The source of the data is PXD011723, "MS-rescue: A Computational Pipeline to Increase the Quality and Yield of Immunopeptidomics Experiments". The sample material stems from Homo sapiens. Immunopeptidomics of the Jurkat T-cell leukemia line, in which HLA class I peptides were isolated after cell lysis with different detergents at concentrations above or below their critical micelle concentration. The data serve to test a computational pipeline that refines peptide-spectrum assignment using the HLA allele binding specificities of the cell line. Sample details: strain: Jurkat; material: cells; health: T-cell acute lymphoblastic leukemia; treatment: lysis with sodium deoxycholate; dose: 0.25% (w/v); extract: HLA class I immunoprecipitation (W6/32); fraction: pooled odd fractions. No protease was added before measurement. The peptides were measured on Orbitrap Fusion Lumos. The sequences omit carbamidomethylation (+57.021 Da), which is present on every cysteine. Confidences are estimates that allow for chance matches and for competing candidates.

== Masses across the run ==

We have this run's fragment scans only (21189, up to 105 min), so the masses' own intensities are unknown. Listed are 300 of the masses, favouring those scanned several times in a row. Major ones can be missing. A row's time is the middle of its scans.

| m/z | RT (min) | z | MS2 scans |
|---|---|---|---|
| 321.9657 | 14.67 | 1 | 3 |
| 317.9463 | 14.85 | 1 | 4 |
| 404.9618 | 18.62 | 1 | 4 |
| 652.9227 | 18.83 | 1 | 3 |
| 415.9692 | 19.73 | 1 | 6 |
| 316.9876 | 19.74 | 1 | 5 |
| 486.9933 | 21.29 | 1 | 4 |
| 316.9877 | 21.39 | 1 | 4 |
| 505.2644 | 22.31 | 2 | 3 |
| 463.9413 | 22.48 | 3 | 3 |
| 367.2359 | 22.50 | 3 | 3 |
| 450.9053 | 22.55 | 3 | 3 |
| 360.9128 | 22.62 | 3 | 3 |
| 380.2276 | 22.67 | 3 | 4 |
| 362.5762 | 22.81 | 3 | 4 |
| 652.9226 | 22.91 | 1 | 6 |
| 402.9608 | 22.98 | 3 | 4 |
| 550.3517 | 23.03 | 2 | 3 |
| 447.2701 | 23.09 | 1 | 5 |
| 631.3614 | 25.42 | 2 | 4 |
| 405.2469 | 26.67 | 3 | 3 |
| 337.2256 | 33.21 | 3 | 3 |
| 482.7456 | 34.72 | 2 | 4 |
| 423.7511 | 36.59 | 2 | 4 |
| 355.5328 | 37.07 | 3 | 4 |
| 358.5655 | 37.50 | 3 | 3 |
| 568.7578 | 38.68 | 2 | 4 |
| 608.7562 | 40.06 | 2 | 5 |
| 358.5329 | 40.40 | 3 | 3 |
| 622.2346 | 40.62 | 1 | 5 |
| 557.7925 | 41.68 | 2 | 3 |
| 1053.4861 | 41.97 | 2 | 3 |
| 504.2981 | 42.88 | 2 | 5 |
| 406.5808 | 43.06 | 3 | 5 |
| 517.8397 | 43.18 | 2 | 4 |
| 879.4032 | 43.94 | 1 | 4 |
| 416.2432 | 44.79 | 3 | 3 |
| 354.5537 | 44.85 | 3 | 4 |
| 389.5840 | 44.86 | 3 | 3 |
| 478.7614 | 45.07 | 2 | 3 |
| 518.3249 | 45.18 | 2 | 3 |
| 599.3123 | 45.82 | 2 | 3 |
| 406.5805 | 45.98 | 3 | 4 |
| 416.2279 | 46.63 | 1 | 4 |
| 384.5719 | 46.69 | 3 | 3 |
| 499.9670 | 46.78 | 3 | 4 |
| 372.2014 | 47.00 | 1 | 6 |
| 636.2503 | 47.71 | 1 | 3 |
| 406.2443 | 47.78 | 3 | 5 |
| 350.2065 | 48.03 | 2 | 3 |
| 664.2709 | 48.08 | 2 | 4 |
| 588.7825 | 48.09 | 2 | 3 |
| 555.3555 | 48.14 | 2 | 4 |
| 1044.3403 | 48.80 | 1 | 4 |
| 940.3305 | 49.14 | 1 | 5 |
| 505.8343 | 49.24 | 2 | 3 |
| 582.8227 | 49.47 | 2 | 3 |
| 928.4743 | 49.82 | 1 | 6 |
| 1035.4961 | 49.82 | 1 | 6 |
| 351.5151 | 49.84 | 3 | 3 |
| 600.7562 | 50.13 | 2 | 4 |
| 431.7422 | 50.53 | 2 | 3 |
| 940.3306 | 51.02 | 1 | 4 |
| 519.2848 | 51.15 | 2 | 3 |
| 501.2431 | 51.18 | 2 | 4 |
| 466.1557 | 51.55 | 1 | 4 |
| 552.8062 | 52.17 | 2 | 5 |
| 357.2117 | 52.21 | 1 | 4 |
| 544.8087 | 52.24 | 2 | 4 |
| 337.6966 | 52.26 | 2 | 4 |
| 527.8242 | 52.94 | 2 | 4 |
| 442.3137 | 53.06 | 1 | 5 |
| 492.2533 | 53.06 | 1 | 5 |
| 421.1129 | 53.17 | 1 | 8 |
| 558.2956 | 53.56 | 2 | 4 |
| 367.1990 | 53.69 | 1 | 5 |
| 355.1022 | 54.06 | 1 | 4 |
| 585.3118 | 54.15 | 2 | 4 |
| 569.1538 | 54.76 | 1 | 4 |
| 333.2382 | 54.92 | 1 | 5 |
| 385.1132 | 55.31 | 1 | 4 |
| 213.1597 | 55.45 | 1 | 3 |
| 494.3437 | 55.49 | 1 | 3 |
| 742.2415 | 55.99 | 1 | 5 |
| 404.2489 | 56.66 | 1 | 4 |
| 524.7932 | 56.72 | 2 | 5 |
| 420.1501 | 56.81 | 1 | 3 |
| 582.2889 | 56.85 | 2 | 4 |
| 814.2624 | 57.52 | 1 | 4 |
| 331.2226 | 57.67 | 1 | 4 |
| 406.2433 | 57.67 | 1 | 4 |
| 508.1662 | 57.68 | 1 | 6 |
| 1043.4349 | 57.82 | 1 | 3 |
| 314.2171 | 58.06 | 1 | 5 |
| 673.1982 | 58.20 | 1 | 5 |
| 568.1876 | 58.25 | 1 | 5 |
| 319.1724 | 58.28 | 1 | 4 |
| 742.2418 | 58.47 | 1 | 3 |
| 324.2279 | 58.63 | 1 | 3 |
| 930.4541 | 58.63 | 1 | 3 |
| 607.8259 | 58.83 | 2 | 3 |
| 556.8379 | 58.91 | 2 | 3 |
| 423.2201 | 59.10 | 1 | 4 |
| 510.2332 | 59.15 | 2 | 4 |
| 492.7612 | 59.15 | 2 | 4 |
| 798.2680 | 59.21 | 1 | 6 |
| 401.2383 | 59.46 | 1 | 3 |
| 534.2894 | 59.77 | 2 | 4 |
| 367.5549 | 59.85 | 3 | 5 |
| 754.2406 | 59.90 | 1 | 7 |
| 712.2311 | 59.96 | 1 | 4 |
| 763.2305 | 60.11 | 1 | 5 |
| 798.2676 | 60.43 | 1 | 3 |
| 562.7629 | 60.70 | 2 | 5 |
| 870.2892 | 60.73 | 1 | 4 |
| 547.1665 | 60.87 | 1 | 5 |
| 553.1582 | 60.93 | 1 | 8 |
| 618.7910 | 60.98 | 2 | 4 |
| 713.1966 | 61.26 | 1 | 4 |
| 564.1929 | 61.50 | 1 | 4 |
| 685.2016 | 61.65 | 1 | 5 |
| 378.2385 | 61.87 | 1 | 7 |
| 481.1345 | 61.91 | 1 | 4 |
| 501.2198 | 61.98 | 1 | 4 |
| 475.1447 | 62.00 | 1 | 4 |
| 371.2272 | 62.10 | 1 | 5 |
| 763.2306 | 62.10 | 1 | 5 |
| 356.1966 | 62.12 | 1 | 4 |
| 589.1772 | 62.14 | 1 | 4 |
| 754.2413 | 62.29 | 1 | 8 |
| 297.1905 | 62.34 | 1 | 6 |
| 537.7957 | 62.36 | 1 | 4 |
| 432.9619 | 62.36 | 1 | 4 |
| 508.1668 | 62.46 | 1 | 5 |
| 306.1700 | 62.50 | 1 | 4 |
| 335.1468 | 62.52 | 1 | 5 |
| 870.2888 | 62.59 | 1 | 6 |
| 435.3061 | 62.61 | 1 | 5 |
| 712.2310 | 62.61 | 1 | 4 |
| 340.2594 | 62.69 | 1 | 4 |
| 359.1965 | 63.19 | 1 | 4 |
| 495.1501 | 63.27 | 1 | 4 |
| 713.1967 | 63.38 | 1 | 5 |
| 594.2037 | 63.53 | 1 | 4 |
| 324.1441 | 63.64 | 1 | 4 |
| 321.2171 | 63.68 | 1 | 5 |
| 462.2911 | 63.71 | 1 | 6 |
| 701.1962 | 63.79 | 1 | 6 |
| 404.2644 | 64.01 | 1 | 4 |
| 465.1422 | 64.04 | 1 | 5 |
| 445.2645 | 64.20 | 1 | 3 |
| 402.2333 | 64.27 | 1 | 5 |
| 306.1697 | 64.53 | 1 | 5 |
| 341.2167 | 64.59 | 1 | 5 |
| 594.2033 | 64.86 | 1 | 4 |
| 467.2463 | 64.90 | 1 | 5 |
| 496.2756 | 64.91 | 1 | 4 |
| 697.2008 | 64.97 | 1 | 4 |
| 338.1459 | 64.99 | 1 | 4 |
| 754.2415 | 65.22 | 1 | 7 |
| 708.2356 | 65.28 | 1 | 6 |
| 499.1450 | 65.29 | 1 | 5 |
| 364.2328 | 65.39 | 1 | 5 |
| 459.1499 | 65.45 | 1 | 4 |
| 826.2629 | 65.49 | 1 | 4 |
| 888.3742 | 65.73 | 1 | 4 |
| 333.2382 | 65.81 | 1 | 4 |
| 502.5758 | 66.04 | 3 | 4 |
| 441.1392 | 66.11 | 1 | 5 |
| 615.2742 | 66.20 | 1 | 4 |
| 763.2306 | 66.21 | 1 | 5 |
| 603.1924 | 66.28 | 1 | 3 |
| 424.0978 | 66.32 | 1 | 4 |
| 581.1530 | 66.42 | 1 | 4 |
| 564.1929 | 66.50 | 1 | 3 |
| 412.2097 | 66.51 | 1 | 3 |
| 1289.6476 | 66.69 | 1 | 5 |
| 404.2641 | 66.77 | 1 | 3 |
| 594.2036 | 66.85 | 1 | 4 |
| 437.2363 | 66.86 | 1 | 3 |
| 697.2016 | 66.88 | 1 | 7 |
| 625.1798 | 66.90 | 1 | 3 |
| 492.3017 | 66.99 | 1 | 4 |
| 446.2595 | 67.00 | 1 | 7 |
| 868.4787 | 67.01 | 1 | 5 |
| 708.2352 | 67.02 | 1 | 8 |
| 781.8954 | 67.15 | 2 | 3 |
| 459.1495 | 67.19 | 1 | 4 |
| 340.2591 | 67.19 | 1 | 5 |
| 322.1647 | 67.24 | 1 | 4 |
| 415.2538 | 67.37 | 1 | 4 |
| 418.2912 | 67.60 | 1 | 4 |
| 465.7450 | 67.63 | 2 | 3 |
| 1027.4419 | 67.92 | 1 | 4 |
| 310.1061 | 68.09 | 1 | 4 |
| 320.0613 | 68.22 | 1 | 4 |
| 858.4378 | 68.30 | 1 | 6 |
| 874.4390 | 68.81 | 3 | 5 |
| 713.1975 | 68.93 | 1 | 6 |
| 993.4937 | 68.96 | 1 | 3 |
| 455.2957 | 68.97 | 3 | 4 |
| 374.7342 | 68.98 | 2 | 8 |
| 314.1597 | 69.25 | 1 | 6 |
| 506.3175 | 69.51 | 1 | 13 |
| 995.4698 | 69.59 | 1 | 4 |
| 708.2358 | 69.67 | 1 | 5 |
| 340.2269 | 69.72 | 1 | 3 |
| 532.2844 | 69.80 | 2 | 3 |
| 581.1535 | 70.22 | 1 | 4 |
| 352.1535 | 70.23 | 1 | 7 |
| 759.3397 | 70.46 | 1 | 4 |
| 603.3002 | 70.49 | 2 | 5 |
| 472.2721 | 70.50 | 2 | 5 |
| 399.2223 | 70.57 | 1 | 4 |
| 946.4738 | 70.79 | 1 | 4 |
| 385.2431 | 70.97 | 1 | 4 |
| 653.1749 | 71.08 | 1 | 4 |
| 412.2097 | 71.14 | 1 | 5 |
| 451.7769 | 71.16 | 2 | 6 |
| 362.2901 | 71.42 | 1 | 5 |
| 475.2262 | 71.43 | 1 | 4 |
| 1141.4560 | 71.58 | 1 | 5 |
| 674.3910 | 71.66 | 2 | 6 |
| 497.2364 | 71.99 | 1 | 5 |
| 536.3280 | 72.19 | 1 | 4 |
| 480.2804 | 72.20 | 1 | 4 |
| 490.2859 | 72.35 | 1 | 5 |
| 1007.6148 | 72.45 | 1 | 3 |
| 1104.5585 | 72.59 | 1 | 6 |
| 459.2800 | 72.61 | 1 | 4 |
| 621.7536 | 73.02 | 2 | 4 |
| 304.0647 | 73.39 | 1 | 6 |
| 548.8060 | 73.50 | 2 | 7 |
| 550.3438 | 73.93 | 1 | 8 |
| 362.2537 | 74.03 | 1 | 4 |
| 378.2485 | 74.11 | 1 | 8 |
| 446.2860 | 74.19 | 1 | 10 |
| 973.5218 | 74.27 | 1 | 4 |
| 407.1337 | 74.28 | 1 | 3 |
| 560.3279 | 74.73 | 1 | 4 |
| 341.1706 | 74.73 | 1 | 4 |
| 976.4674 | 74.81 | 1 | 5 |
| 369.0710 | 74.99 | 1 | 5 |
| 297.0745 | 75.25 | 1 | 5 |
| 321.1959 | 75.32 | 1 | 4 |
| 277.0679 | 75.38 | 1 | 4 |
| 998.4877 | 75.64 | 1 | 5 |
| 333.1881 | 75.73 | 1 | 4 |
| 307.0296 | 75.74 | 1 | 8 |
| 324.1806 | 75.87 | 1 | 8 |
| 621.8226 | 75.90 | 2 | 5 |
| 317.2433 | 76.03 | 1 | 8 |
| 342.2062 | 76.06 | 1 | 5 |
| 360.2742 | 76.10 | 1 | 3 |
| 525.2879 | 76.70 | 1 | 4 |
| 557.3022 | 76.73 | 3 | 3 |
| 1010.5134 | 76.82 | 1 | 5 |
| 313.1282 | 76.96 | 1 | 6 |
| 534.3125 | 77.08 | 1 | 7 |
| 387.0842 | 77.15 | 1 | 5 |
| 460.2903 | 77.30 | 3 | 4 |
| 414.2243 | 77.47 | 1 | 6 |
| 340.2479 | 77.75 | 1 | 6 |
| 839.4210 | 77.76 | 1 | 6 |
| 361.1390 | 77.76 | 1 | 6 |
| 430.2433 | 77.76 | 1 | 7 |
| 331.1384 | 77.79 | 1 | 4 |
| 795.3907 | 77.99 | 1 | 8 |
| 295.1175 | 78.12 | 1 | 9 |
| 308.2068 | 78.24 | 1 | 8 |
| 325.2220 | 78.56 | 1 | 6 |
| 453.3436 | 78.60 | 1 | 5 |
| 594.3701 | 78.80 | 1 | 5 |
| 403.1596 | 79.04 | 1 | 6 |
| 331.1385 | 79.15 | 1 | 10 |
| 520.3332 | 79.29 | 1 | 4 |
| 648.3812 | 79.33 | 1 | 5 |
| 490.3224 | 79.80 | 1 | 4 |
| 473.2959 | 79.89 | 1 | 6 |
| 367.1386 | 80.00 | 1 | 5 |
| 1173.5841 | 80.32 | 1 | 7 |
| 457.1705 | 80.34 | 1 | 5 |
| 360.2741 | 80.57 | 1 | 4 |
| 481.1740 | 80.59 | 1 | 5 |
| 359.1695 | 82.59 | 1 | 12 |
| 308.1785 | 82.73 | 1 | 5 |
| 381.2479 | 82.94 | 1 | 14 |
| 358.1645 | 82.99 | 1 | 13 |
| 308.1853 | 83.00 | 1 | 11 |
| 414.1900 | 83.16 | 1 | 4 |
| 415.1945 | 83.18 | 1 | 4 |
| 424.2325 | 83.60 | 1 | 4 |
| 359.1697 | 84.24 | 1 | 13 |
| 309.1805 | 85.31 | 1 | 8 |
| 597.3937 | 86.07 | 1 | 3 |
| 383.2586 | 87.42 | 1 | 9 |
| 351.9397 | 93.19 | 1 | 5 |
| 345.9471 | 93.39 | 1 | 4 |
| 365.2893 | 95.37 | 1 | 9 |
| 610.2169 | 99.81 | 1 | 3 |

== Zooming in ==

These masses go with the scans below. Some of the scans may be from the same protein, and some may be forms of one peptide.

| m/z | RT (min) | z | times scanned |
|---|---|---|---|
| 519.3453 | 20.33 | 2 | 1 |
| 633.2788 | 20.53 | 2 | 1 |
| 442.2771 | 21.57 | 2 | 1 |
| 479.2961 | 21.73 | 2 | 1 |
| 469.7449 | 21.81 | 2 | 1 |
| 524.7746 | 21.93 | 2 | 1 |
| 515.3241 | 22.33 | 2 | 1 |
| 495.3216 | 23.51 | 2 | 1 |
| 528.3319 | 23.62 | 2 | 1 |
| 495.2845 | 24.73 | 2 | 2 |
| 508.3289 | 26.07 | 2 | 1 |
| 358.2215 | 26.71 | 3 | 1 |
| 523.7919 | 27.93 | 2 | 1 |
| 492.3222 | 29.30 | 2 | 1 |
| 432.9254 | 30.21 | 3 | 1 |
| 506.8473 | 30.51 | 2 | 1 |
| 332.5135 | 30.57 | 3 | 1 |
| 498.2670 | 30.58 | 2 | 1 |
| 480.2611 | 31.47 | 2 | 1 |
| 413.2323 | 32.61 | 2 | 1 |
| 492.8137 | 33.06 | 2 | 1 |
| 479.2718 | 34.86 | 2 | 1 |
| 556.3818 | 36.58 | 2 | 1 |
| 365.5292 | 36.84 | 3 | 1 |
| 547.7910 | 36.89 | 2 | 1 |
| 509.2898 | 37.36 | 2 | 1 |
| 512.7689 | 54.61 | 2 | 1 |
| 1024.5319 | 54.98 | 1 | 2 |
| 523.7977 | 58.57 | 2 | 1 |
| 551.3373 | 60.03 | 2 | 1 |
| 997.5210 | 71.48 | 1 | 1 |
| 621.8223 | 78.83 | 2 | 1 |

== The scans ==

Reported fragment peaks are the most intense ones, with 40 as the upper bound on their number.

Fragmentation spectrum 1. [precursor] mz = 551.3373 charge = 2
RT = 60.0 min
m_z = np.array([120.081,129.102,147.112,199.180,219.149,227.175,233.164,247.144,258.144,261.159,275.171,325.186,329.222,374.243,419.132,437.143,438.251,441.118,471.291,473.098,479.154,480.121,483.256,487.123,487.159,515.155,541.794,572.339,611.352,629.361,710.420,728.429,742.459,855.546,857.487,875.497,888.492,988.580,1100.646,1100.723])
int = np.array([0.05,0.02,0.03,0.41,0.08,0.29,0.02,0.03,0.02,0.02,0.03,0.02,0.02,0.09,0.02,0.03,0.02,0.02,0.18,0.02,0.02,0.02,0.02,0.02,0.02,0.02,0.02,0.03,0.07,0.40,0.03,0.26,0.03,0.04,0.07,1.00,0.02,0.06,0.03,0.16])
Assignment: IIFVGTPVQK, almost certain
Protein: Proliferation marker protein Ki-67 (MKI67, P46013)
Fragment annotation:
875.497  y8+
199.180  a2+
629.361  y6+
227.175  b2+
728.429  b7+
471.291  y4+
374.243  b3+
219.149  internal FV-CO
857.487  y8-H2O+
611.352  y6-H2O+
988.580  y9+
120.081  immonium F
247.144  internal FV
572.339  y5+
147.112  y1+
275.171  y2+
710.420  b7-H2O+
325.186  internal PVQ
438.251  y8++
261.159  internal IF
258.144  y2-NH3+
129.102  y1-H2O+
233.164  internal IF-CO

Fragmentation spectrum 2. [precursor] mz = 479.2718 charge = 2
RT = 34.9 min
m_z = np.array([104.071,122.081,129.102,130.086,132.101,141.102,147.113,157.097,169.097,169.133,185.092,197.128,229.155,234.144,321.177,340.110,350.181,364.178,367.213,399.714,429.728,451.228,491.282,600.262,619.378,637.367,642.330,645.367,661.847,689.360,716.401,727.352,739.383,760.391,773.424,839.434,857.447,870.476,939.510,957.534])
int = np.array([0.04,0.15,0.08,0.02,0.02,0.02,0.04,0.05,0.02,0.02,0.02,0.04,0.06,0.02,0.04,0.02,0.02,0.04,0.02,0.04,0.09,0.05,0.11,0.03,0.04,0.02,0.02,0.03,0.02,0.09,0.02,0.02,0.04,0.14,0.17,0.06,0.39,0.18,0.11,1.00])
Assignment: [Gln->pyro-Glu]-QLNKGLSSK, highly likely
Protein: TBC1 domain family member 5 (TBC1D5, Q92609)
Fragment annotation:
957.534  precursor+
491.282  y5+
129.102  y1-H2O+
197.128  a2+
321.177  y3+
619.378  y6+
147.113  y1+
367.213  y7++
234.144  y2+
130.086  y1-NH3+
637.367  b6+
Likely interfering peptide: SPGAGRNSVL (2+), giving y1+ 132.101, b2+ 185.092, y6+ 645.367, y7+ 716.401, b8+ 727.352, y8+ 773.424, y9+ 870.476

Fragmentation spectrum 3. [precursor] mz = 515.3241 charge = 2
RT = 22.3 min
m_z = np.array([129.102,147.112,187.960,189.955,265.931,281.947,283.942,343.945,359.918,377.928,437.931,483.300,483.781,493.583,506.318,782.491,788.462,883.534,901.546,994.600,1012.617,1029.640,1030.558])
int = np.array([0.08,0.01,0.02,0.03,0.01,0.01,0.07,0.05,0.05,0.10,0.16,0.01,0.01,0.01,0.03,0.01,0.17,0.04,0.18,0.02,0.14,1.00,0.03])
Assignment: KLSTRPVTK, almost certain
Protein: GTPase IMAP family member 6 (GIMAP6, Q6P9H5)
Fragment annotation:
1029.640  precursor+
901.546  y8+
788.462  y7+
129.102  y1-H2O+
883.534  b8+
506.318  precursor-H2O++
147.112  y1+
782.491  b7+

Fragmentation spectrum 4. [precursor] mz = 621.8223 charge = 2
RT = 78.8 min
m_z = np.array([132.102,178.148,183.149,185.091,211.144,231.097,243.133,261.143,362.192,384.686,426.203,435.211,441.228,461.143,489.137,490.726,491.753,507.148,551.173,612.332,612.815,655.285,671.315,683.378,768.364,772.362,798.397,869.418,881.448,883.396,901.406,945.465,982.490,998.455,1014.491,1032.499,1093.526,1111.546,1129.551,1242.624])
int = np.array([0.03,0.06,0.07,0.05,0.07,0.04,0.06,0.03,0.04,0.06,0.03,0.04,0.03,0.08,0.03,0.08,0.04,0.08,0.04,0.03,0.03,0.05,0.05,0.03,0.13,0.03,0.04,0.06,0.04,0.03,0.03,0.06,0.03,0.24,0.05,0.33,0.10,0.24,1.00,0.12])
Assignment: LPSFDAHLTEL, almost certain
Protein: S-adenosylhomocysteine hydrolase-like protein 1 (AHCYL1, O43865)
Fragment annotation:
1129.551  y10+
1032.499  y9+
1111.546  b10+
768.364  b7+
1242.624  precursor+
1093.526  b10-H2O+
183.149  a2+
211.144  b2+
243.133  y2-H2O+
945.465  y8+
384.686  b7++
1014.491  y9-H2O+
655.285  internal PSFDAH
185.091  internal PS
798.397  y7+
231.097  internal TE
881.448  b8+
362.192  y3+
491.753  b9++
612.815  precursor-H2O++
612.332  y5+
441.228  b8++
982.490  b9+
132.102  y1+
683.378  y6+
261.143  y2+

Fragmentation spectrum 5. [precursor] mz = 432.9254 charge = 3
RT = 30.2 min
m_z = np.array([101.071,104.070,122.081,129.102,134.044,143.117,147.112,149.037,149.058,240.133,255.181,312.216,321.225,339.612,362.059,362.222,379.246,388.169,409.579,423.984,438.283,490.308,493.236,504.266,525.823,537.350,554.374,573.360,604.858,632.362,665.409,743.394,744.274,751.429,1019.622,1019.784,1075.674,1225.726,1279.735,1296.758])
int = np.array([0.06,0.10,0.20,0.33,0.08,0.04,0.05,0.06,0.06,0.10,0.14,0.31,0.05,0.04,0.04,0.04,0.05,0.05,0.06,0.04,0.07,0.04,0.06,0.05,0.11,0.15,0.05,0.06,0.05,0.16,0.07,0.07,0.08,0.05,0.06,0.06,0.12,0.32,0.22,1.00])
Assignment: APRLVQKEKID, almost certain
Protein: Phosphatidylinositol-3-phosphatase SAC1 (SACM1L, Q9NTJ5)
Fragment annotation:
1296.758  precursor+
1225.726  y10+
632.362  y5+
537.350  b5+
525.823  b9++
134.044  y1+
665.409  b6+
743.394  y6-NH3+
438.283  b4+
573.360  b10-H2O++
101.071  immonium Q
504.266  y4+
604.858  y10-NH3++

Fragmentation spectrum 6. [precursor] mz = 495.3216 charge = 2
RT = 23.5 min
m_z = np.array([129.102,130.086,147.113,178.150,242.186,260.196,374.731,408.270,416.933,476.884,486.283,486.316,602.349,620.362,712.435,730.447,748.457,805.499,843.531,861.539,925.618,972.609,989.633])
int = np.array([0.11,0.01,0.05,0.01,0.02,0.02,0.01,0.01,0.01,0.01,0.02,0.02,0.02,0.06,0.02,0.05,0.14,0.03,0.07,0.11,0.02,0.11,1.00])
Assignment: KLKTSTAIK, almost certain
Protein: 5-azacytidine-induced protein 2 (AZI2, Q9H6S1)
Fragment annotation:
989.633  precursor+
748.457  y7+
861.539  y8+
129.102  y1-H2O+
843.531  b8+
620.362  y6+
147.113  y1+
730.447  b7+
242.186  b2+
602.349  y6-H2O+
260.196  y2+
486.316  precursor-H2O++
712.435  b7-H2O+
374.731  y7++
130.086  y1-NH3+

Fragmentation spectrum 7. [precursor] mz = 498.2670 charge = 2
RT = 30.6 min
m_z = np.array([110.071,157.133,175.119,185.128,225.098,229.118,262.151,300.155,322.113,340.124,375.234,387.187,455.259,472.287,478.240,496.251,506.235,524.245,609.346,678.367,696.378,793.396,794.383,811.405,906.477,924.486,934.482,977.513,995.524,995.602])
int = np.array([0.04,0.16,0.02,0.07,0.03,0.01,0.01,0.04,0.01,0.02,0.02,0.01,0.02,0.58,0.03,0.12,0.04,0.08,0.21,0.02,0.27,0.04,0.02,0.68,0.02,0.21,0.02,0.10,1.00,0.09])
Assignment: ALDSHPLSR, almost certain
Protein: Phospholipid-transporting ATPase ABCA7 (ABCA7, Q8IZY2)
Fragment annotation:
995.524  precursor+
811.405  y7+
472.287  y4+
696.378  y6+
609.346  y5+
924.486  y8+
157.133  a2+
496.251  a5+
524.245  b5+
185.128  b2+
506.235  b5-H2O+
300.155  b3+
110.071  immonium H
793.396  y7-H2O+
225.098  internal SH
794.383  y7-NH3+
906.477  y8-H2O+
175.119  y1+
678.367  y6-H2O+
375.234  y3+
340.124  internal DSH
455.259  y4-NH3+
262.151  y2+
387.187  b4+
322.113  internal DSH-H2O
229.118  internal LD

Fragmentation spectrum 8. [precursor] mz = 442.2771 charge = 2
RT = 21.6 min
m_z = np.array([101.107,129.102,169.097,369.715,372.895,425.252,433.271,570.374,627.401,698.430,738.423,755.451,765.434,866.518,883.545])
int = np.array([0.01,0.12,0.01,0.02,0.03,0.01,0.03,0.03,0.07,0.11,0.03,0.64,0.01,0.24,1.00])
Assignment: KGAGPLRGK, almost certain
Protein: TP53-binding protein 1 (TP53BP1, Q12888)
Fragment annotation:
883.545  precursor+
755.451  y8+
129.102  y1-H2O+
698.430  y7+
627.401  y6+
738.423  y8-NH3+
570.374  y5+
433.271  precursor-H2O++
369.715  y8-NH3++
101.107  a1+
169.097  b2-NH3+

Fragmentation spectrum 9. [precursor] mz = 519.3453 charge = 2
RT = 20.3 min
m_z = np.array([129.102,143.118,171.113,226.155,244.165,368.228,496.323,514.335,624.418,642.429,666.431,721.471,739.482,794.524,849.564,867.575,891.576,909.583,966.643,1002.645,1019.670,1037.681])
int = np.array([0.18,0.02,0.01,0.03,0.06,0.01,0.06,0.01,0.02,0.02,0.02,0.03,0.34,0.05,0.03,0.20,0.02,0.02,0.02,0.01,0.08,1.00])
Assignment: AVKPKAAKPK, almost certain
Protein: Histone H1.2 (H1-2, P16403) (or a close relative)
Fragment annotation:
1037.681  precursor+
739.482  y7+
867.575  y8+
129.102  y1-H2O+
496.323  internal PKAAK
244.165  y2+
794.524  b8+
226.155  y2-H2O+
143.118  a2+
966.643  y9+
666.431  b7+
891.576  b9+
642.429  y6+
368.228  internal PKAA
514.335  y5+
171.113  b2+

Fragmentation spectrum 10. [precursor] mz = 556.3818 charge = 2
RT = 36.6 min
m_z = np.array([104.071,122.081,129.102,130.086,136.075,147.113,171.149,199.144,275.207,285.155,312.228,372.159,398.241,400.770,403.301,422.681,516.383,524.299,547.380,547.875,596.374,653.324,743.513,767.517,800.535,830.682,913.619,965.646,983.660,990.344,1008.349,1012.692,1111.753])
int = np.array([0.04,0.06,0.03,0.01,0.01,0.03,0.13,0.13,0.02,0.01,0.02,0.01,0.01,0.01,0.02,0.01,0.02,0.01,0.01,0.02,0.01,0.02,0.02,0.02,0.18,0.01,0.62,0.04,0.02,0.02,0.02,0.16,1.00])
Assignment: VVLGNIIKKK, almost certain
Protein: Voltage-gated potassium channel subunit beta-2 (KCNAB2, Q13303)
Fragment annotation:
1111.753  precursor+
913.619  y8+
800.535  y7+
1012.692  y9+
171.149  a2+
199.144  b2+
965.646  b9+
129.102  y1-H2O+
147.113  y1+
275.207  y2+
516.383  y4+
743.513  y6+
403.301  y3+
312.228  b3+
547.875  precursor-NH3++
398.241  internal LGNI
596.374  b6+
400.770  y7++
285.155  internal LGN
547.380  precursor-H2O++
130.086  y1-NH3+

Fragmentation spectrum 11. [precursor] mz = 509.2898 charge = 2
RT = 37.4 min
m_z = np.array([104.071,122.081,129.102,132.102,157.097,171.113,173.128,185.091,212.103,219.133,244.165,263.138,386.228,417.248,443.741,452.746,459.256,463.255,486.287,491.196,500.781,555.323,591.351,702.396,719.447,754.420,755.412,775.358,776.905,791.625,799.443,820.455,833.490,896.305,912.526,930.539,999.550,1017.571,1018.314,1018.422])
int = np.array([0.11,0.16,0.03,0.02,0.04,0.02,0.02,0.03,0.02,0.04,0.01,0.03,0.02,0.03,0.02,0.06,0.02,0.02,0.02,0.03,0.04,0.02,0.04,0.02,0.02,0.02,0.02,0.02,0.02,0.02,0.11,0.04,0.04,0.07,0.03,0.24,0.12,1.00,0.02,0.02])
Assignment: SPNKKPFSL, almost certain
Protein: Germinal-center associated nuclear protein (MCM3AP, O60318)
Fragment annotation:
1017.571  precursor+
930.539  y8+
799.443  b7+
219.133  y2+
157.097  a2+
591.351  y5+
500.781  precursor-NH3++
833.490  y7+
185.091  b2+
912.526  y8-H2O+
417.248  y7++
719.447  y6+
555.323  b5+
463.255  y4+
132.102  y1+
443.741  b8++

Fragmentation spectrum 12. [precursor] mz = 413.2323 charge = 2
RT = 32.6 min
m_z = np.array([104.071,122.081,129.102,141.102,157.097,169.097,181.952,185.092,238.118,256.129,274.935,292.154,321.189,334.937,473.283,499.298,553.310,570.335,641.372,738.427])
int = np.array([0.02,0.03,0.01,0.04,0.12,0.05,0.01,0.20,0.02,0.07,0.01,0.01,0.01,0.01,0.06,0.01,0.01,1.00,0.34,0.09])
Assignment: SPAPGRLGA, more likely than not / SPAPQGRL, less likely
More than one peptide fits the precursor and some of the fragments.
Protein: Death-inducer obliterator 1 (DIDO1, Q9BTC0), if the peptide is right
Fragment annotation (first sequence):
570.335  y6+
641.372  y7+
185.092  b2+
157.097  a2+
738.427  y8+
256.129  b3+
473.283  y5+
169.097  internal PA
141.102  internal PA-CO
238.118  b3-H2O+
553.310  y6-NH3+
321.189  y7++

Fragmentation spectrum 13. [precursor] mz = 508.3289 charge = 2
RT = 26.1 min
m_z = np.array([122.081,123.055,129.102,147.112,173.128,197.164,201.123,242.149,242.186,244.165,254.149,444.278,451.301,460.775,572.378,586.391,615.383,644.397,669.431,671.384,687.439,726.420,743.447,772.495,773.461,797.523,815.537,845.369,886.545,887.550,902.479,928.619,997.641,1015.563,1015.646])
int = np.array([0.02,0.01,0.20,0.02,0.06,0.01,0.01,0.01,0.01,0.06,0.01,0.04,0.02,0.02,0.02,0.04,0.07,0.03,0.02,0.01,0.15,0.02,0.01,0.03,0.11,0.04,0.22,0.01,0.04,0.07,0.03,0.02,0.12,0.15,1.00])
Assignment: SLKTTLKPK, almost certain
Protein: SIN3-HDAC complex-associated factor (SINHCAF, Q9NP50)
Fragment annotation:
1015.646  precursor+
815.537  y7+
129.102  y1-H2O+
687.439  y6+
244.165  y2+
173.128  a2+
444.278  internal LKTT
586.391  y5+
797.523  y7-H2O+
644.397  b6+
772.495  b7+
669.431  y6-H2O+
928.619  y8+
147.112  y1+
201.123  b2+

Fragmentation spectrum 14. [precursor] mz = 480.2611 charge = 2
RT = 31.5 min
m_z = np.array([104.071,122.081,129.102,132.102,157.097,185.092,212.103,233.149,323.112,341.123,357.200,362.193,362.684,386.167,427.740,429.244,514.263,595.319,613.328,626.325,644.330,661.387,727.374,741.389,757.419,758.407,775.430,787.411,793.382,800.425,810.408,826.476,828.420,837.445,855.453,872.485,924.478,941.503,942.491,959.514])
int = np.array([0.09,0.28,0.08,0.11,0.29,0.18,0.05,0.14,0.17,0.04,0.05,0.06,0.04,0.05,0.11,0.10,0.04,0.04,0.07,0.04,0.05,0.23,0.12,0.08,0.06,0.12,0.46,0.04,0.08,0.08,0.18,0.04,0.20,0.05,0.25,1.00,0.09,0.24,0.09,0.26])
Assignment: SPNSKVNTL, almost certain
Protein: Trifunctional enzyme subunit alpha, mitochondrial (HADHA, P40939)
Fragment annotation:
872.485  y8+
775.430  y7+
157.097  a2+
959.514  precursor+
855.453  y8-NH3+
661.387  y6+
828.420  b8+
185.092  b2+
810.408  b8-H2O+
233.149  y2+
727.374  b7+
758.407  y7-NH3+
427.740  y8-H2O++
132.102  y1+
429.244  internal NSKV
800.425  a8+
613.328  b6+
757.419  y7-H2O+
212.103  internal PN
386.167  b4+
514.263  b5+
595.319  b6-H2O+

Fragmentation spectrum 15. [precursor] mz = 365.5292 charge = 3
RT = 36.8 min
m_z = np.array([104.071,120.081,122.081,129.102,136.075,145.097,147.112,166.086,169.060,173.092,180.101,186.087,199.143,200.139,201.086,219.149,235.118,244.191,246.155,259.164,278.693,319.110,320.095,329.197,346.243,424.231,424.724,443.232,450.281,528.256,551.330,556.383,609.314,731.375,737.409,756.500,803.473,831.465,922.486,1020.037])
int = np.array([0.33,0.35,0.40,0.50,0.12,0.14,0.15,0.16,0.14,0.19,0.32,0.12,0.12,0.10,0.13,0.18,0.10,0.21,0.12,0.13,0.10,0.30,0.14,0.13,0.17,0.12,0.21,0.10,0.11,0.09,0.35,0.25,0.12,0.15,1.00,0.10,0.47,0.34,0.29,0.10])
Assignment: ATGQWTRFK, almost certain
Protein: Negative elongation factor A (NELFA, Q9H3P2)
Fragment annotation:
737.409  y5+
129.102  y1-H2O+
551.330  y4+
120.081  immonium F
922.486  y7+
424.724  y6-NH3++
173.092  b2+
147.112  y1+
145.097  a2+
424.231  y6-H2O++
450.281  y3+

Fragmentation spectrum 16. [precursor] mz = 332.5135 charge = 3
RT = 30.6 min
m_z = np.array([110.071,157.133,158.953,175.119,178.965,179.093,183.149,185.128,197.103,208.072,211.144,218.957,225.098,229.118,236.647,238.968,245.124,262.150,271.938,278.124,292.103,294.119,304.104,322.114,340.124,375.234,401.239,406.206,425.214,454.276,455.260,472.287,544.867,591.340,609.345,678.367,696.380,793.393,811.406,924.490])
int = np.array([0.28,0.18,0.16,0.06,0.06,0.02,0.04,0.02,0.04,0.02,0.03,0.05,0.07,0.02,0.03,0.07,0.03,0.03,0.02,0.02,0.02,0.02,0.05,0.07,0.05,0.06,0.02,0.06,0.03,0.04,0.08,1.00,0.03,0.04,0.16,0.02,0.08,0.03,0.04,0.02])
Same neutral mass as scan 7, at another charge and at about the same time. The peaks in common include scan 7's y1+, y2+, y3+, y4+, y5+, y6+, y7+ and y8+.
Assignment: ALDSHPLSR, almost certain
Protein: Phospholipid-transporting ATPase ABCA7 (ABCA7, Q8IZY2)
Fragment annotation:
472.287  y4+
110.071  immonium H
157.133  a2+
609.345  y5+
696.380  y6+
455.260  y4-NH3+
225.098  internal SH
322.114  internal DSH-H2O
406.206  y7++
375.234  y3+
175.119  y1+
340.124  internal DSH
591.340  y5-H2O+
811.406  y7+
183.149  internal PL-CO
197.103  internal SH-CO
454.276  y4-H2O+
262.150  y2+
236.647  y4++
245.124  y2-NH3+
793.393  y7-H2O+
211.144  internal PL
924.490  y8+
185.128  b2+
678.367  y6-H2O+
229.118  internal LD

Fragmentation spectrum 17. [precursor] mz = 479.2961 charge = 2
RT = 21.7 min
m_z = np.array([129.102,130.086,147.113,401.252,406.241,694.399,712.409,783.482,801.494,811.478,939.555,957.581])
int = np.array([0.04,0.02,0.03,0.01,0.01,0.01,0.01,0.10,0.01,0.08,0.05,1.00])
Assignment: GVKRPSSVK, highly likely
Protein: Heterogeneous nuclear ribonucleoprotein L (HNRNPL, P14866)
Fragment annotation:
957.581  precursor+
783.482  y7-H2O+
811.478  b8+
129.102  a2+
147.113  y1+
130.086  y1-NH3+
712.409  b7+
801.494  y7+
694.399  b7-H2O+
406.241  b8++
401.252  y7++

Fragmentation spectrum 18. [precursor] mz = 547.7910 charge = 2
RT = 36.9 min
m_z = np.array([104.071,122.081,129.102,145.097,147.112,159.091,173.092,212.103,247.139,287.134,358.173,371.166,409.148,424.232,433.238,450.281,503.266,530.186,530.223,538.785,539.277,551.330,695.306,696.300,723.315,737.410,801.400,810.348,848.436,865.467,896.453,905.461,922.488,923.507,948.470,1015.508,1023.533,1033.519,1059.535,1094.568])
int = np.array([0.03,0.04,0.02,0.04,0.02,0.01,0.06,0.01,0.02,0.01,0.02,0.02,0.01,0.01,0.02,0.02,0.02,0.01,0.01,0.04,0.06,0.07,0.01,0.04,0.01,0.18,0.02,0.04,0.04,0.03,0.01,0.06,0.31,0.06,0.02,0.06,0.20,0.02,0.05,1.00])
Same neutral mass as scan 15, at another charge and at about the same time. Recurring here: scan 15's b2+, y1+, y3+, y4+, y5+ and y7+.
Assignment: ATGQWTRFK, almost certain
Protein: Negative elongation factor A (NELFA, Q9H3P2)
Fragment annotation:
1094.568  precursor+
922.488  y7+
1023.533  y8+
737.410  y5+
551.330  y4+
173.092  b2+
539.277  precursor-NH3++
905.461  y7-NH3+
145.097  a2+
538.785  precursor-H2O++
848.436  y6-NH3+
865.467  y6+
948.470  b8+
450.281  y3+
433.238  y6++
358.173  b4+
129.102  y1-H2O+
503.266  y8-H2O++
801.400  b7+
147.112  y1+
159.091  immonium W
212.103  b3-H2O+
287.134  internal TGQ
424.232  y6-H2O++

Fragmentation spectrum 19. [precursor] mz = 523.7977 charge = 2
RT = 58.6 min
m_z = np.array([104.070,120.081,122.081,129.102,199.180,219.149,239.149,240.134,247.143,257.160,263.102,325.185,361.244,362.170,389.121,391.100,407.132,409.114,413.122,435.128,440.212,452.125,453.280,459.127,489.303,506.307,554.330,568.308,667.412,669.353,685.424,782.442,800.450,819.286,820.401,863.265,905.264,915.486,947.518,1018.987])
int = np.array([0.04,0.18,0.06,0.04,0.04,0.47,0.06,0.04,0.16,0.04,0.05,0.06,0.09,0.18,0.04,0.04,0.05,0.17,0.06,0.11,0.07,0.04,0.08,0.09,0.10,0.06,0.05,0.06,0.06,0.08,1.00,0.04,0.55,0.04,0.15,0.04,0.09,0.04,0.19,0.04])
Assignment: VFDPVQKTL, almost certain
Protein: Metastasis-associated protein MTA2 (MTA2, O94776)
Fragment annotation:
685.424  y6+
800.450  y7+
219.149  a2+
947.518  y8+
362.170  b3+
120.081  immonium F
247.143  b2+
489.303  y4+
361.244  y3+
453.280  internal PVQK
440.212  internal DPVQ
325.185  internal PVQ
667.412  y6-H2O+
554.330  internal PVQKT
263.102  internal FD
257.160  internal QK
782.442  y7-H2O+
915.486  b8+

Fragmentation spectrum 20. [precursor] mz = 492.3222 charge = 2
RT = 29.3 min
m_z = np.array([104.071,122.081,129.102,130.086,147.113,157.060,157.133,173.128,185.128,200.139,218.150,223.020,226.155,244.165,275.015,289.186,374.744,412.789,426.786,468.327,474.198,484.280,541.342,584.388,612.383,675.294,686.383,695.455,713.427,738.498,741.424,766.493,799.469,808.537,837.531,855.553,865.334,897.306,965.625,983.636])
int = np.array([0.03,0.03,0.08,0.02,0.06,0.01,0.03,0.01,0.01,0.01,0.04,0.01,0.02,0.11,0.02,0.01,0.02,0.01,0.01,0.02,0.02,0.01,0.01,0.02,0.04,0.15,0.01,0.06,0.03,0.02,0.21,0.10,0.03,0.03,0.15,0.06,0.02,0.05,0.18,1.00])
Assignment: SIRLPKAAK, about even / ISRKPLAAK, less likely
More than one peptide fits the precursor and some of the fragments.
Protein: Metastasis-associated protein MTA2 (MTA2, O94776), if the peptide is right
Fragment annotation (first sequence):
983.636  precursor+
837.531  b8+
766.493  b7+
129.102  y1-H2O+
695.455  b6+
147.113  y1+
218.150  y2+
374.744  b7-H2O++
130.086  y1-NH3+
738.498  a7+
289.186  y3+
173.128  a2+
200.139  y2-H2O+

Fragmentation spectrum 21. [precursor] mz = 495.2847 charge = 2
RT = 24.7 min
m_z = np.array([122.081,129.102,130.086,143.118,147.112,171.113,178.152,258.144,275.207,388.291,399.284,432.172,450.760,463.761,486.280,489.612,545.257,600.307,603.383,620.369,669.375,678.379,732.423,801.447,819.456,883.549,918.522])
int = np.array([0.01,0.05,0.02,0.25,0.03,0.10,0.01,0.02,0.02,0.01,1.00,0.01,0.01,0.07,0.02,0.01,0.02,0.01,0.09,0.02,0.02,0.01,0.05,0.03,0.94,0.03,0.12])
Assignment: AVSESQLKK, almost certain
Protein: Tumor susceptibility gene 101 protein (TSG101, Q99816)
Fragment annotation:
819.456  y7+
143.118  a2+
918.522  y8+
171.113  b2+
603.383  y5+
732.423  y6+
129.102  y1-H2O+
147.112  y1+
801.447  y7-H2O+
486.280  precursor-H2O++
130.086  y1-NH3+
275.207  y2+
258.144  b3+
432.172  internal SESQ
450.760  y8-H2O++
388.291  y3+

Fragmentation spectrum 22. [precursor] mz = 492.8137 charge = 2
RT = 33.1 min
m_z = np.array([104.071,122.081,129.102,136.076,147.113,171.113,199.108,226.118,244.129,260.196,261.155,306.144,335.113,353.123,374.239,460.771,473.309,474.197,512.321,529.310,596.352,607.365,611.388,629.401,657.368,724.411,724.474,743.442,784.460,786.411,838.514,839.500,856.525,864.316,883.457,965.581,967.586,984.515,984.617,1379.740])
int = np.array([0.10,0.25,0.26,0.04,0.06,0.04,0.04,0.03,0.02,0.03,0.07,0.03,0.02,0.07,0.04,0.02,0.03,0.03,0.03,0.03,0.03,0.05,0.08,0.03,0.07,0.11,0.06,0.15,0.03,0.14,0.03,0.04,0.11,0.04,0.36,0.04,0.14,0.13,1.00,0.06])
Assignment: KLNGVVLNK, almost certain
Protein: Solute carrier family 12 member 7 (SLC12A7, Q9Y666)
Fragment annotation:
984.617  precursor+
129.102  y1-H2O+
743.442  y7+
856.525  y8+
611.388  b6+
261.155  y2+
724.474  b7+
147.113  y1+
839.500  y8-NH3+
374.239  y3+
629.401  y6+
512.321  b5+
838.514  b8+
473.309  y4+
244.129  y2-NH3+

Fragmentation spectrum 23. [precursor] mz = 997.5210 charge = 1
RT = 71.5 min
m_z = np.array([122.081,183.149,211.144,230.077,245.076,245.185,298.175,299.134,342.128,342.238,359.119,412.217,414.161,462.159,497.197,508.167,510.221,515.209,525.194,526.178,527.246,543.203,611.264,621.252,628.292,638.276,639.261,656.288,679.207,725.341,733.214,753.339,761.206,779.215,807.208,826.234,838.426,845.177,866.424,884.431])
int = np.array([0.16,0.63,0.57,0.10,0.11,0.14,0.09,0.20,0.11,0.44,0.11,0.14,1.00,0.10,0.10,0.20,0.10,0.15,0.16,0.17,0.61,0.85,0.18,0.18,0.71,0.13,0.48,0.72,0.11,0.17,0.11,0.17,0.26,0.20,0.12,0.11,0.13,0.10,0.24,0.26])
Assignment: LPSNDEPIL, almost certain
Protein: Phosphatidylinositol 4-phosphate 3-kinase C2 domain-containing subunit alpha (PIK3C2A, O00443)
Fragment annotation:
414.161  internal PSND
543.203  internal PSNDE
656.288  b6+
628.292  a6+
183.149  a2+
527.246  b5+
211.144  b2+
639.261  b6-NH3+
342.238  y3+
884.431  y8+
866.424  b8+
299.134  internal PSN
753.339  b7+
725.341  a7+
245.185  y2+
412.217  b4+
838.426  a8+
638.276  b6-H2O+
245.076  internal DE
342.128  internal DEP
359.119  internal NDE
230.077  internal ND
510.221  b5-NH3+
298.175  b3+

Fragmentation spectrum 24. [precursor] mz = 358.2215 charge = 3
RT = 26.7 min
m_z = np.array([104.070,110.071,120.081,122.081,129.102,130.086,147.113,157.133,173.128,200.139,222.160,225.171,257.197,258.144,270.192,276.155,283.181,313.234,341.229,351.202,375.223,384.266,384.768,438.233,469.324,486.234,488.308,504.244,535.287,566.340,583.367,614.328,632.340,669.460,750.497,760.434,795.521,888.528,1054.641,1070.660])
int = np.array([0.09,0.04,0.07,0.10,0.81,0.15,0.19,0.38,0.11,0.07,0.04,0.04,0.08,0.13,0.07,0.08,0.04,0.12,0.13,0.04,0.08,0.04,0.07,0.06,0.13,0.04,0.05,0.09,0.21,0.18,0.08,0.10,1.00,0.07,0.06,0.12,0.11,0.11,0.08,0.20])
Assignment: AIKKPPSGFK, almost certain
Protein: Death-inducer obliterator 1 (DIDO1, Q9BTC0)
Fragment annotation:
632.340  y6+
129.102  y1-H2O+
157.133  a2+
535.287  y5+
147.113  y1+
130.086  y1-NH3+
760.434  y7+
888.528  y8+
614.328  y6-H2O+
257.197  internal KK
120.081  immonium F
438.233  y4+
351.202  y3+
486.234  internal PPSGF
Likely interfering peptide: RIAKNLVEK (3+), giving b2+ 270.192, y2+ 276.155, b3+ 341.229, y3+ 375.223, b4+ 469.324, y4+ 488.308, b5+ 583.367, b7+ 795.521

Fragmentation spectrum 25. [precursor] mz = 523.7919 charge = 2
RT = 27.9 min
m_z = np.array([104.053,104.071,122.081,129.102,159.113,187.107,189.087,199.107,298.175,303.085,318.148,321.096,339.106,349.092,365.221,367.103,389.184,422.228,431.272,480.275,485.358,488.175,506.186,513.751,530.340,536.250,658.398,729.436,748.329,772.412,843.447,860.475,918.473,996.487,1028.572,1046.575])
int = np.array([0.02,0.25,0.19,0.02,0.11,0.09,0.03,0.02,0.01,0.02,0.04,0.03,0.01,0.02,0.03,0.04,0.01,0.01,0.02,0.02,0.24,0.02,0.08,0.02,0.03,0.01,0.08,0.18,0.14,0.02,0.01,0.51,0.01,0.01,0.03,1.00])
Assignment: SVMAQVRQK, almost certain
Protein: Enhancer of mRNA-decapping protein 4 (EDC4, Q6P2E9)
Fragment annotation:
1046.575  precursor+
860.475  y7+
729.436  y6+
159.113  a2+
187.107  b2+
658.398  y5+
318.148  b3+
530.340  y4+
365.221  y6++
104.053  immonium M
129.102  y1-H2O+
480.275  y8++
772.412  b7+
431.272  y3+
843.447  y7-NH3+
422.228  y7-NH3++
389.184  b4+

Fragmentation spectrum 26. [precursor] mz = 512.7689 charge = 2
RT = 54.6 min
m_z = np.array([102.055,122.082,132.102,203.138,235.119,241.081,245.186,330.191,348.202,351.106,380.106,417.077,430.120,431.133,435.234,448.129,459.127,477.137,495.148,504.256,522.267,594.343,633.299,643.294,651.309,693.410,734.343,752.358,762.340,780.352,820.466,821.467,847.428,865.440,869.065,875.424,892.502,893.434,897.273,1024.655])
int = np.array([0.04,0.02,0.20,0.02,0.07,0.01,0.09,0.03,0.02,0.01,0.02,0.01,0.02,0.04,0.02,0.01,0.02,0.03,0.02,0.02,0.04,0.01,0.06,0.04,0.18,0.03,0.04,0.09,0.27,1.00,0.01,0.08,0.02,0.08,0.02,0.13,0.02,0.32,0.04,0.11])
Assignment: HPISSEELL, almost certain
Protein: Protein C-ets-1 (ETS1, P14921)
Fragment annotation:
780.352  b7+
893.434  b8+
762.340  b7-H2O+
132.102  y1+
651.309  b6+
875.424  b8-H2O+
245.186  y2+
752.358  a7+
865.440  a8+
235.119  b2+
633.299  b6-H2O+
102.055  immonium E
643.294  internal PISSEE
522.267  b5+
330.191  b3-H2O+
504.256  precursor-NH3++
348.202  b3+
435.234  b4+

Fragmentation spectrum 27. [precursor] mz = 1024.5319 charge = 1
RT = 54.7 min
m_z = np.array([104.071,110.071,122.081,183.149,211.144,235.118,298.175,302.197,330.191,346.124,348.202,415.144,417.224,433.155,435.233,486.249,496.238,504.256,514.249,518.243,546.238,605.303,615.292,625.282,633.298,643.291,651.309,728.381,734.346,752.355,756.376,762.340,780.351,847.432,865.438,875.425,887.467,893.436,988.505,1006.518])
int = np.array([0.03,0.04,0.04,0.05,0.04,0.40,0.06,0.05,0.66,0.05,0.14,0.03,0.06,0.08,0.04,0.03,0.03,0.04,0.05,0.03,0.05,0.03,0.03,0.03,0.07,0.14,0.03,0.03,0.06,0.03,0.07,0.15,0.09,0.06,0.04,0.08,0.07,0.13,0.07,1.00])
Same neutral mass as scan 26, at another charge and at about the same time. The peaks in common include that scan's b2+, b3+, b4+, b6+, b7+ and b8+.
Assignment: HPISSEELL, almost certain
Protein: Protein C-ets-1 (ETS1, P14921)
Fragment annotation:
1006.518  precursor-H2O+
235.118  b2+
762.340  b7-H2O+
348.202  b3+
643.291  internal PISSEE
893.436  b8+
780.351  b7+
433.155  internal SSEE
875.425  b8-H2O+
633.298  b6-H2O+
887.467  y8+
298.175  internal PIS
417.224  b4-H2O+
514.249  internal PISSE
183.149  internal PI-CO
346.124  internal SEE
865.438  a8+
504.256  b5-H2O+
435.233  b4+
211.144  internal PI
110.071  immonium H
651.309  b6+
752.355  a7+

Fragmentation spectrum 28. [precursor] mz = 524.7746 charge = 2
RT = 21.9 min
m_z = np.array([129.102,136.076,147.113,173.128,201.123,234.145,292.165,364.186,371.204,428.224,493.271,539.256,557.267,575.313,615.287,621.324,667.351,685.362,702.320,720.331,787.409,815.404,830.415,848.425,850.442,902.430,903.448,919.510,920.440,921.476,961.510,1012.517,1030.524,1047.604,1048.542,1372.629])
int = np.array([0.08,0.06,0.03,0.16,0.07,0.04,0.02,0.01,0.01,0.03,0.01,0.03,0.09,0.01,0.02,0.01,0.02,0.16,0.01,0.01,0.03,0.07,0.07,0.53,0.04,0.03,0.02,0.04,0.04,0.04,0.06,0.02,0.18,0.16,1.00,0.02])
Assignment: SLYKEGHSK, almost certain
Protein: Chromodomain-helicase-DNA-binding protein 4 (CHD4, Q14839) (or a close relative)
Fragment annotation:
1048.542  precursor+
848.425  y7+
173.128  a2+
685.362  y6+
557.267  y5+
129.102  y1-H2O+
830.415  y7-H2O+
815.404  b7+
201.123  b2+
136.076  immonium Y
961.510  y8+
234.145  y2+
902.430  b8+
787.409  a7+
428.224  y4+
539.256  y5-H2O+
147.113  y1+
292.165  internal YK
667.351  y6-H2O+
621.324  b5+
364.186  b3+
371.204  y3+

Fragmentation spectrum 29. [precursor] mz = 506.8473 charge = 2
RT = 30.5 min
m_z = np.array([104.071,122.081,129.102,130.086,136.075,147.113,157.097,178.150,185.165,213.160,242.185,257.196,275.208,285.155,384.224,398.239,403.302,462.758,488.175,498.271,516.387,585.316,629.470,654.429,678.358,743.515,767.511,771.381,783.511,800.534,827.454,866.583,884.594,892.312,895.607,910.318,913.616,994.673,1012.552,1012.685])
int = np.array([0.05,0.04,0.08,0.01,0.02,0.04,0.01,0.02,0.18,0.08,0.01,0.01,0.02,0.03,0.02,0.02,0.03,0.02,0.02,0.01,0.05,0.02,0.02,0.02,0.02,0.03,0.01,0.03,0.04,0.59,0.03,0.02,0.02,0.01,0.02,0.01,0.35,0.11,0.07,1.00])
Relative to scan 10, this peptide measures about 99.07 Da lighter. Shared peaks include scan 10's y1+, y2+, y3+, y4+, y6+, y7+ and y8+. Moved by the same mass: scan 10's b3+ to 213.160 (b2+ here), b9+ to 866.583 (b8+ here).
Assignment: VLGNIIKKK, almost certain
Protein: Voltage-gated potassium channel subunit beta-2 (KCNAB2, Q13303)
Fragment annotation:
1012.685  precursor+
800.534  y7+
913.616  y8+
185.165  a2+
213.160  b2+
129.102  y1-H2O+
516.387  y4+
783.511  y7-NH3+
147.113  y1+
743.515  y6+
403.302  y3+
285.155  internal LGN
629.470  y5+
866.583  b8+
384.224  b4+
275.208  y2+
398.239  internal LGNI
242.185  a3+
257.196  y2-H2O+
130.086  y1-NH3+

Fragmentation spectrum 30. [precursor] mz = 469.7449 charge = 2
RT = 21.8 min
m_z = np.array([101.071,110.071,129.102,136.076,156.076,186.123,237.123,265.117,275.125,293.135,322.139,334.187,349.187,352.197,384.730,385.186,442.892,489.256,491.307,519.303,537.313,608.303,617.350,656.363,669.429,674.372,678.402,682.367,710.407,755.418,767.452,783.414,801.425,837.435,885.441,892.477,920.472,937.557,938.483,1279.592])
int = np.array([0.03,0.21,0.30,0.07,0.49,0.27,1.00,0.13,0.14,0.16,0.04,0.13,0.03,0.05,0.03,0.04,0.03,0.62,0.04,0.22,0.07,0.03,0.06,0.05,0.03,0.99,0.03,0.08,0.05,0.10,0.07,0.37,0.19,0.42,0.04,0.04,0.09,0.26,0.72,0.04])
Assignment: TYGKPVHH, almost certain
Protein: Large ribosomal subunit protein eL15 (RPL15, P61313)
Fragment annotation:
237.123  a2+
674.372  y6+
938.483  precursor+
489.256  y4+
156.076  y1+
837.435  y7+
783.414  b7+
186.123  internal GK
110.071  immonium H
293.135  y2+
275.125  y2-H2O+
334.187  internal PVH
265.117  b2+
755.418  a7+
136.076  immonium Y
617.350  y5+
322.139  b3+
349.187  internal YGK

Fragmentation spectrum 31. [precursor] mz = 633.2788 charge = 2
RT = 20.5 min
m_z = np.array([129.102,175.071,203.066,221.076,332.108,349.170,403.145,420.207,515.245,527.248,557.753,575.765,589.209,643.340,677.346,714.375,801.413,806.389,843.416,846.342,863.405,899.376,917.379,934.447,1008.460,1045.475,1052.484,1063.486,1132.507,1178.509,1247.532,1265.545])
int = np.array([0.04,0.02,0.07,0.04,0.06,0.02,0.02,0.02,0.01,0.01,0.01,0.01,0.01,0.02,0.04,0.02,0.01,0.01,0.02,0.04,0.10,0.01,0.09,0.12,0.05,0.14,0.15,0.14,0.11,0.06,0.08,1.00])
Assignment: SDEAGEKEAKSD, almost certain
Protein: Non-histone chromosomal protein HMG-14 (HMGN1, P05114)
Fragment annotation:
1265.545  precursor+
1045.475  b10+
1063.486  y10+
934.447  y9+
1132.507  b11+
863.405  y8+
917.379  b9+
203.066  b2+
332.108  b3+
1178.509  y11+
221.076  y2+
846.342  b8+
677.346  y6+
349.170  y3+
403.145  b4+
420.207  y4+
175.071  a2+
806.389  y7+
899.376  b9-H2O+
557.753  b11-H2O++
589.209  b6+

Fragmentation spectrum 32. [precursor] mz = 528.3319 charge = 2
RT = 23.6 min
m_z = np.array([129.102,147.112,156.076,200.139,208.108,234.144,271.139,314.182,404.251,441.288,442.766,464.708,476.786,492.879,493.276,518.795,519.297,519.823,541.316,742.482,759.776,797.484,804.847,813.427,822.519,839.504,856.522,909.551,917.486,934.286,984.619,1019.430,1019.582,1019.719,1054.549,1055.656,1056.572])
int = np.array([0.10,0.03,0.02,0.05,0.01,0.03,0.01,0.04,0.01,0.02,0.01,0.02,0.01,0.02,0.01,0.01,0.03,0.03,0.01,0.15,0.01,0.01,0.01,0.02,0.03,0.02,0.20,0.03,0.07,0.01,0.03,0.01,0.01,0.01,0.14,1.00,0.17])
Assignment: AKNPKIAVSK, almost certain
Protein: Chromodomain-helicase-DNA-binding protein 4 (CHD4, Q14839)
Fragment annotation:
1055.656  precursor+
856.522  y8+
742.482  y7+
129.102  y1-H2O+
200.139  b2+
314.182  b3+
984.619  y9+
519.823  precursor-NH3++
909.551  b9+
147.112  y1+
822.519  b8+
234.144  y2+
839.504  y8-NH3+
404.251  y4+

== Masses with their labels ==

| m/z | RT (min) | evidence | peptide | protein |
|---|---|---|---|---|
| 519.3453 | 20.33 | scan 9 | AVKPKAAKPK | H1-2 (or a close relative) |
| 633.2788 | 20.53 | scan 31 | SDEAGEKEAKSD | HMGN1 |
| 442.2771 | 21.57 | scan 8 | KGAGPLRGK | TP53BP1 |
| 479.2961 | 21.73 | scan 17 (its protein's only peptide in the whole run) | GVKRPSSVK | HNRNPL (rests on one peptide) |
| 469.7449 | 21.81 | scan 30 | TYGKPVHH | RPL15 |
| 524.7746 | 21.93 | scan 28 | SLYKEGHSK | CHD4 (or a close relative) |
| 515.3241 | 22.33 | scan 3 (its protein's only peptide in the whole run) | KLSTRPVTK | GIMAP6 (rests on one peptide) |
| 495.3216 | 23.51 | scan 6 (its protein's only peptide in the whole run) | KLKTSTAIK | AZI2 (rests on one peptide) |
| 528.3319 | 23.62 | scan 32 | AKNPKIAVSK | CHD4 |
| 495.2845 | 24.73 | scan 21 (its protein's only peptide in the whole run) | AVSESQLKK | TSG101 (rests on one peptide) |
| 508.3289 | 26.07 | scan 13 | SLKTTLKPK | SINHCAF |
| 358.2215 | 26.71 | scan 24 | AIKKPPSGFK | DIDO1 |
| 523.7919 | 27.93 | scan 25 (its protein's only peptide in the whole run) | SVMAQVRQK | EDC4 (rests on one peptide) |
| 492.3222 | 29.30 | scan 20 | SIRLPKAAK (uncertain) | MTA2, if the peptide is right |
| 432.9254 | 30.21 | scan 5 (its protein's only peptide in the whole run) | APRLVQKEKID | SACM1L (rests on one peptide) |
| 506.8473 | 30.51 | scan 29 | VLGNIIKKK | KCNAB2 |
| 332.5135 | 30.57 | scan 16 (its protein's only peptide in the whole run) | ALDSHPLSR | ABCA7 (rests on one peptide) |
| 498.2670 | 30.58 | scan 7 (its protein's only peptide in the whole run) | ALDSHPLSR | ABCA7 (rests on one peptide) |
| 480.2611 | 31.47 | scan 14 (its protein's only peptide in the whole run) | SPNSKVNTL | HADHA (rests on one peptide) |
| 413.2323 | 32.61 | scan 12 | SPAPGRLGA (uncertain) | DIDO1, if the peptide is right |
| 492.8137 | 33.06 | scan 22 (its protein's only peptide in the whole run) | KLNGVVLNK | SLC12A7 (rests on one peptide) |
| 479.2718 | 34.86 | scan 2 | [Gln->pyro-Glu]-QLNKGLSSK | TBC1D5 |
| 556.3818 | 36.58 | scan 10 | VVLGNIIKKK | KCNAB2 |
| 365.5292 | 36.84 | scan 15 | ATGQWTRFK | NELFA |
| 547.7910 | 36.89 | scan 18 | ATGQWTRFK | NELFA |
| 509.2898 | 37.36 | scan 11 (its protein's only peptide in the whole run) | SPNKKPFSL | MCM3AP (rests on one peptide) |
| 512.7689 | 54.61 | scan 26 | HPISSEELL | ETS1 |
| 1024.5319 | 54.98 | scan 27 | HPISSEELL | ETS1 |
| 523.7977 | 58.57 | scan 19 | VFDPVQKTL | MTA2 |
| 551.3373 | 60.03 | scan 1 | IIFVGTPVQK | MKI67 |
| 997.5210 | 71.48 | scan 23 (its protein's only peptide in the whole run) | LPSNDEPIL | PIK3C2A (rests on one peptide) |
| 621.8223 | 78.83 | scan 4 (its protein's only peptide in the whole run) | LPSFDAHLTEL | AHCYL1 (rests on one peptide) |

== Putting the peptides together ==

- Scans 10 and 29: 2 peptides of Voltage-gated potassium channel subunit beta-2 (KCNAB2, Q13303). These scans cover residues 97-106 of its 367 residues.
- Scans 28 and 32: 2 peptides of Chromodomain-helicase-DNA-binding protein 4 (CHD4, Q14839). These scans cover residues 191-200 and 767-775 of its 1912 residues. 1 of the peptides could also come from a close relative.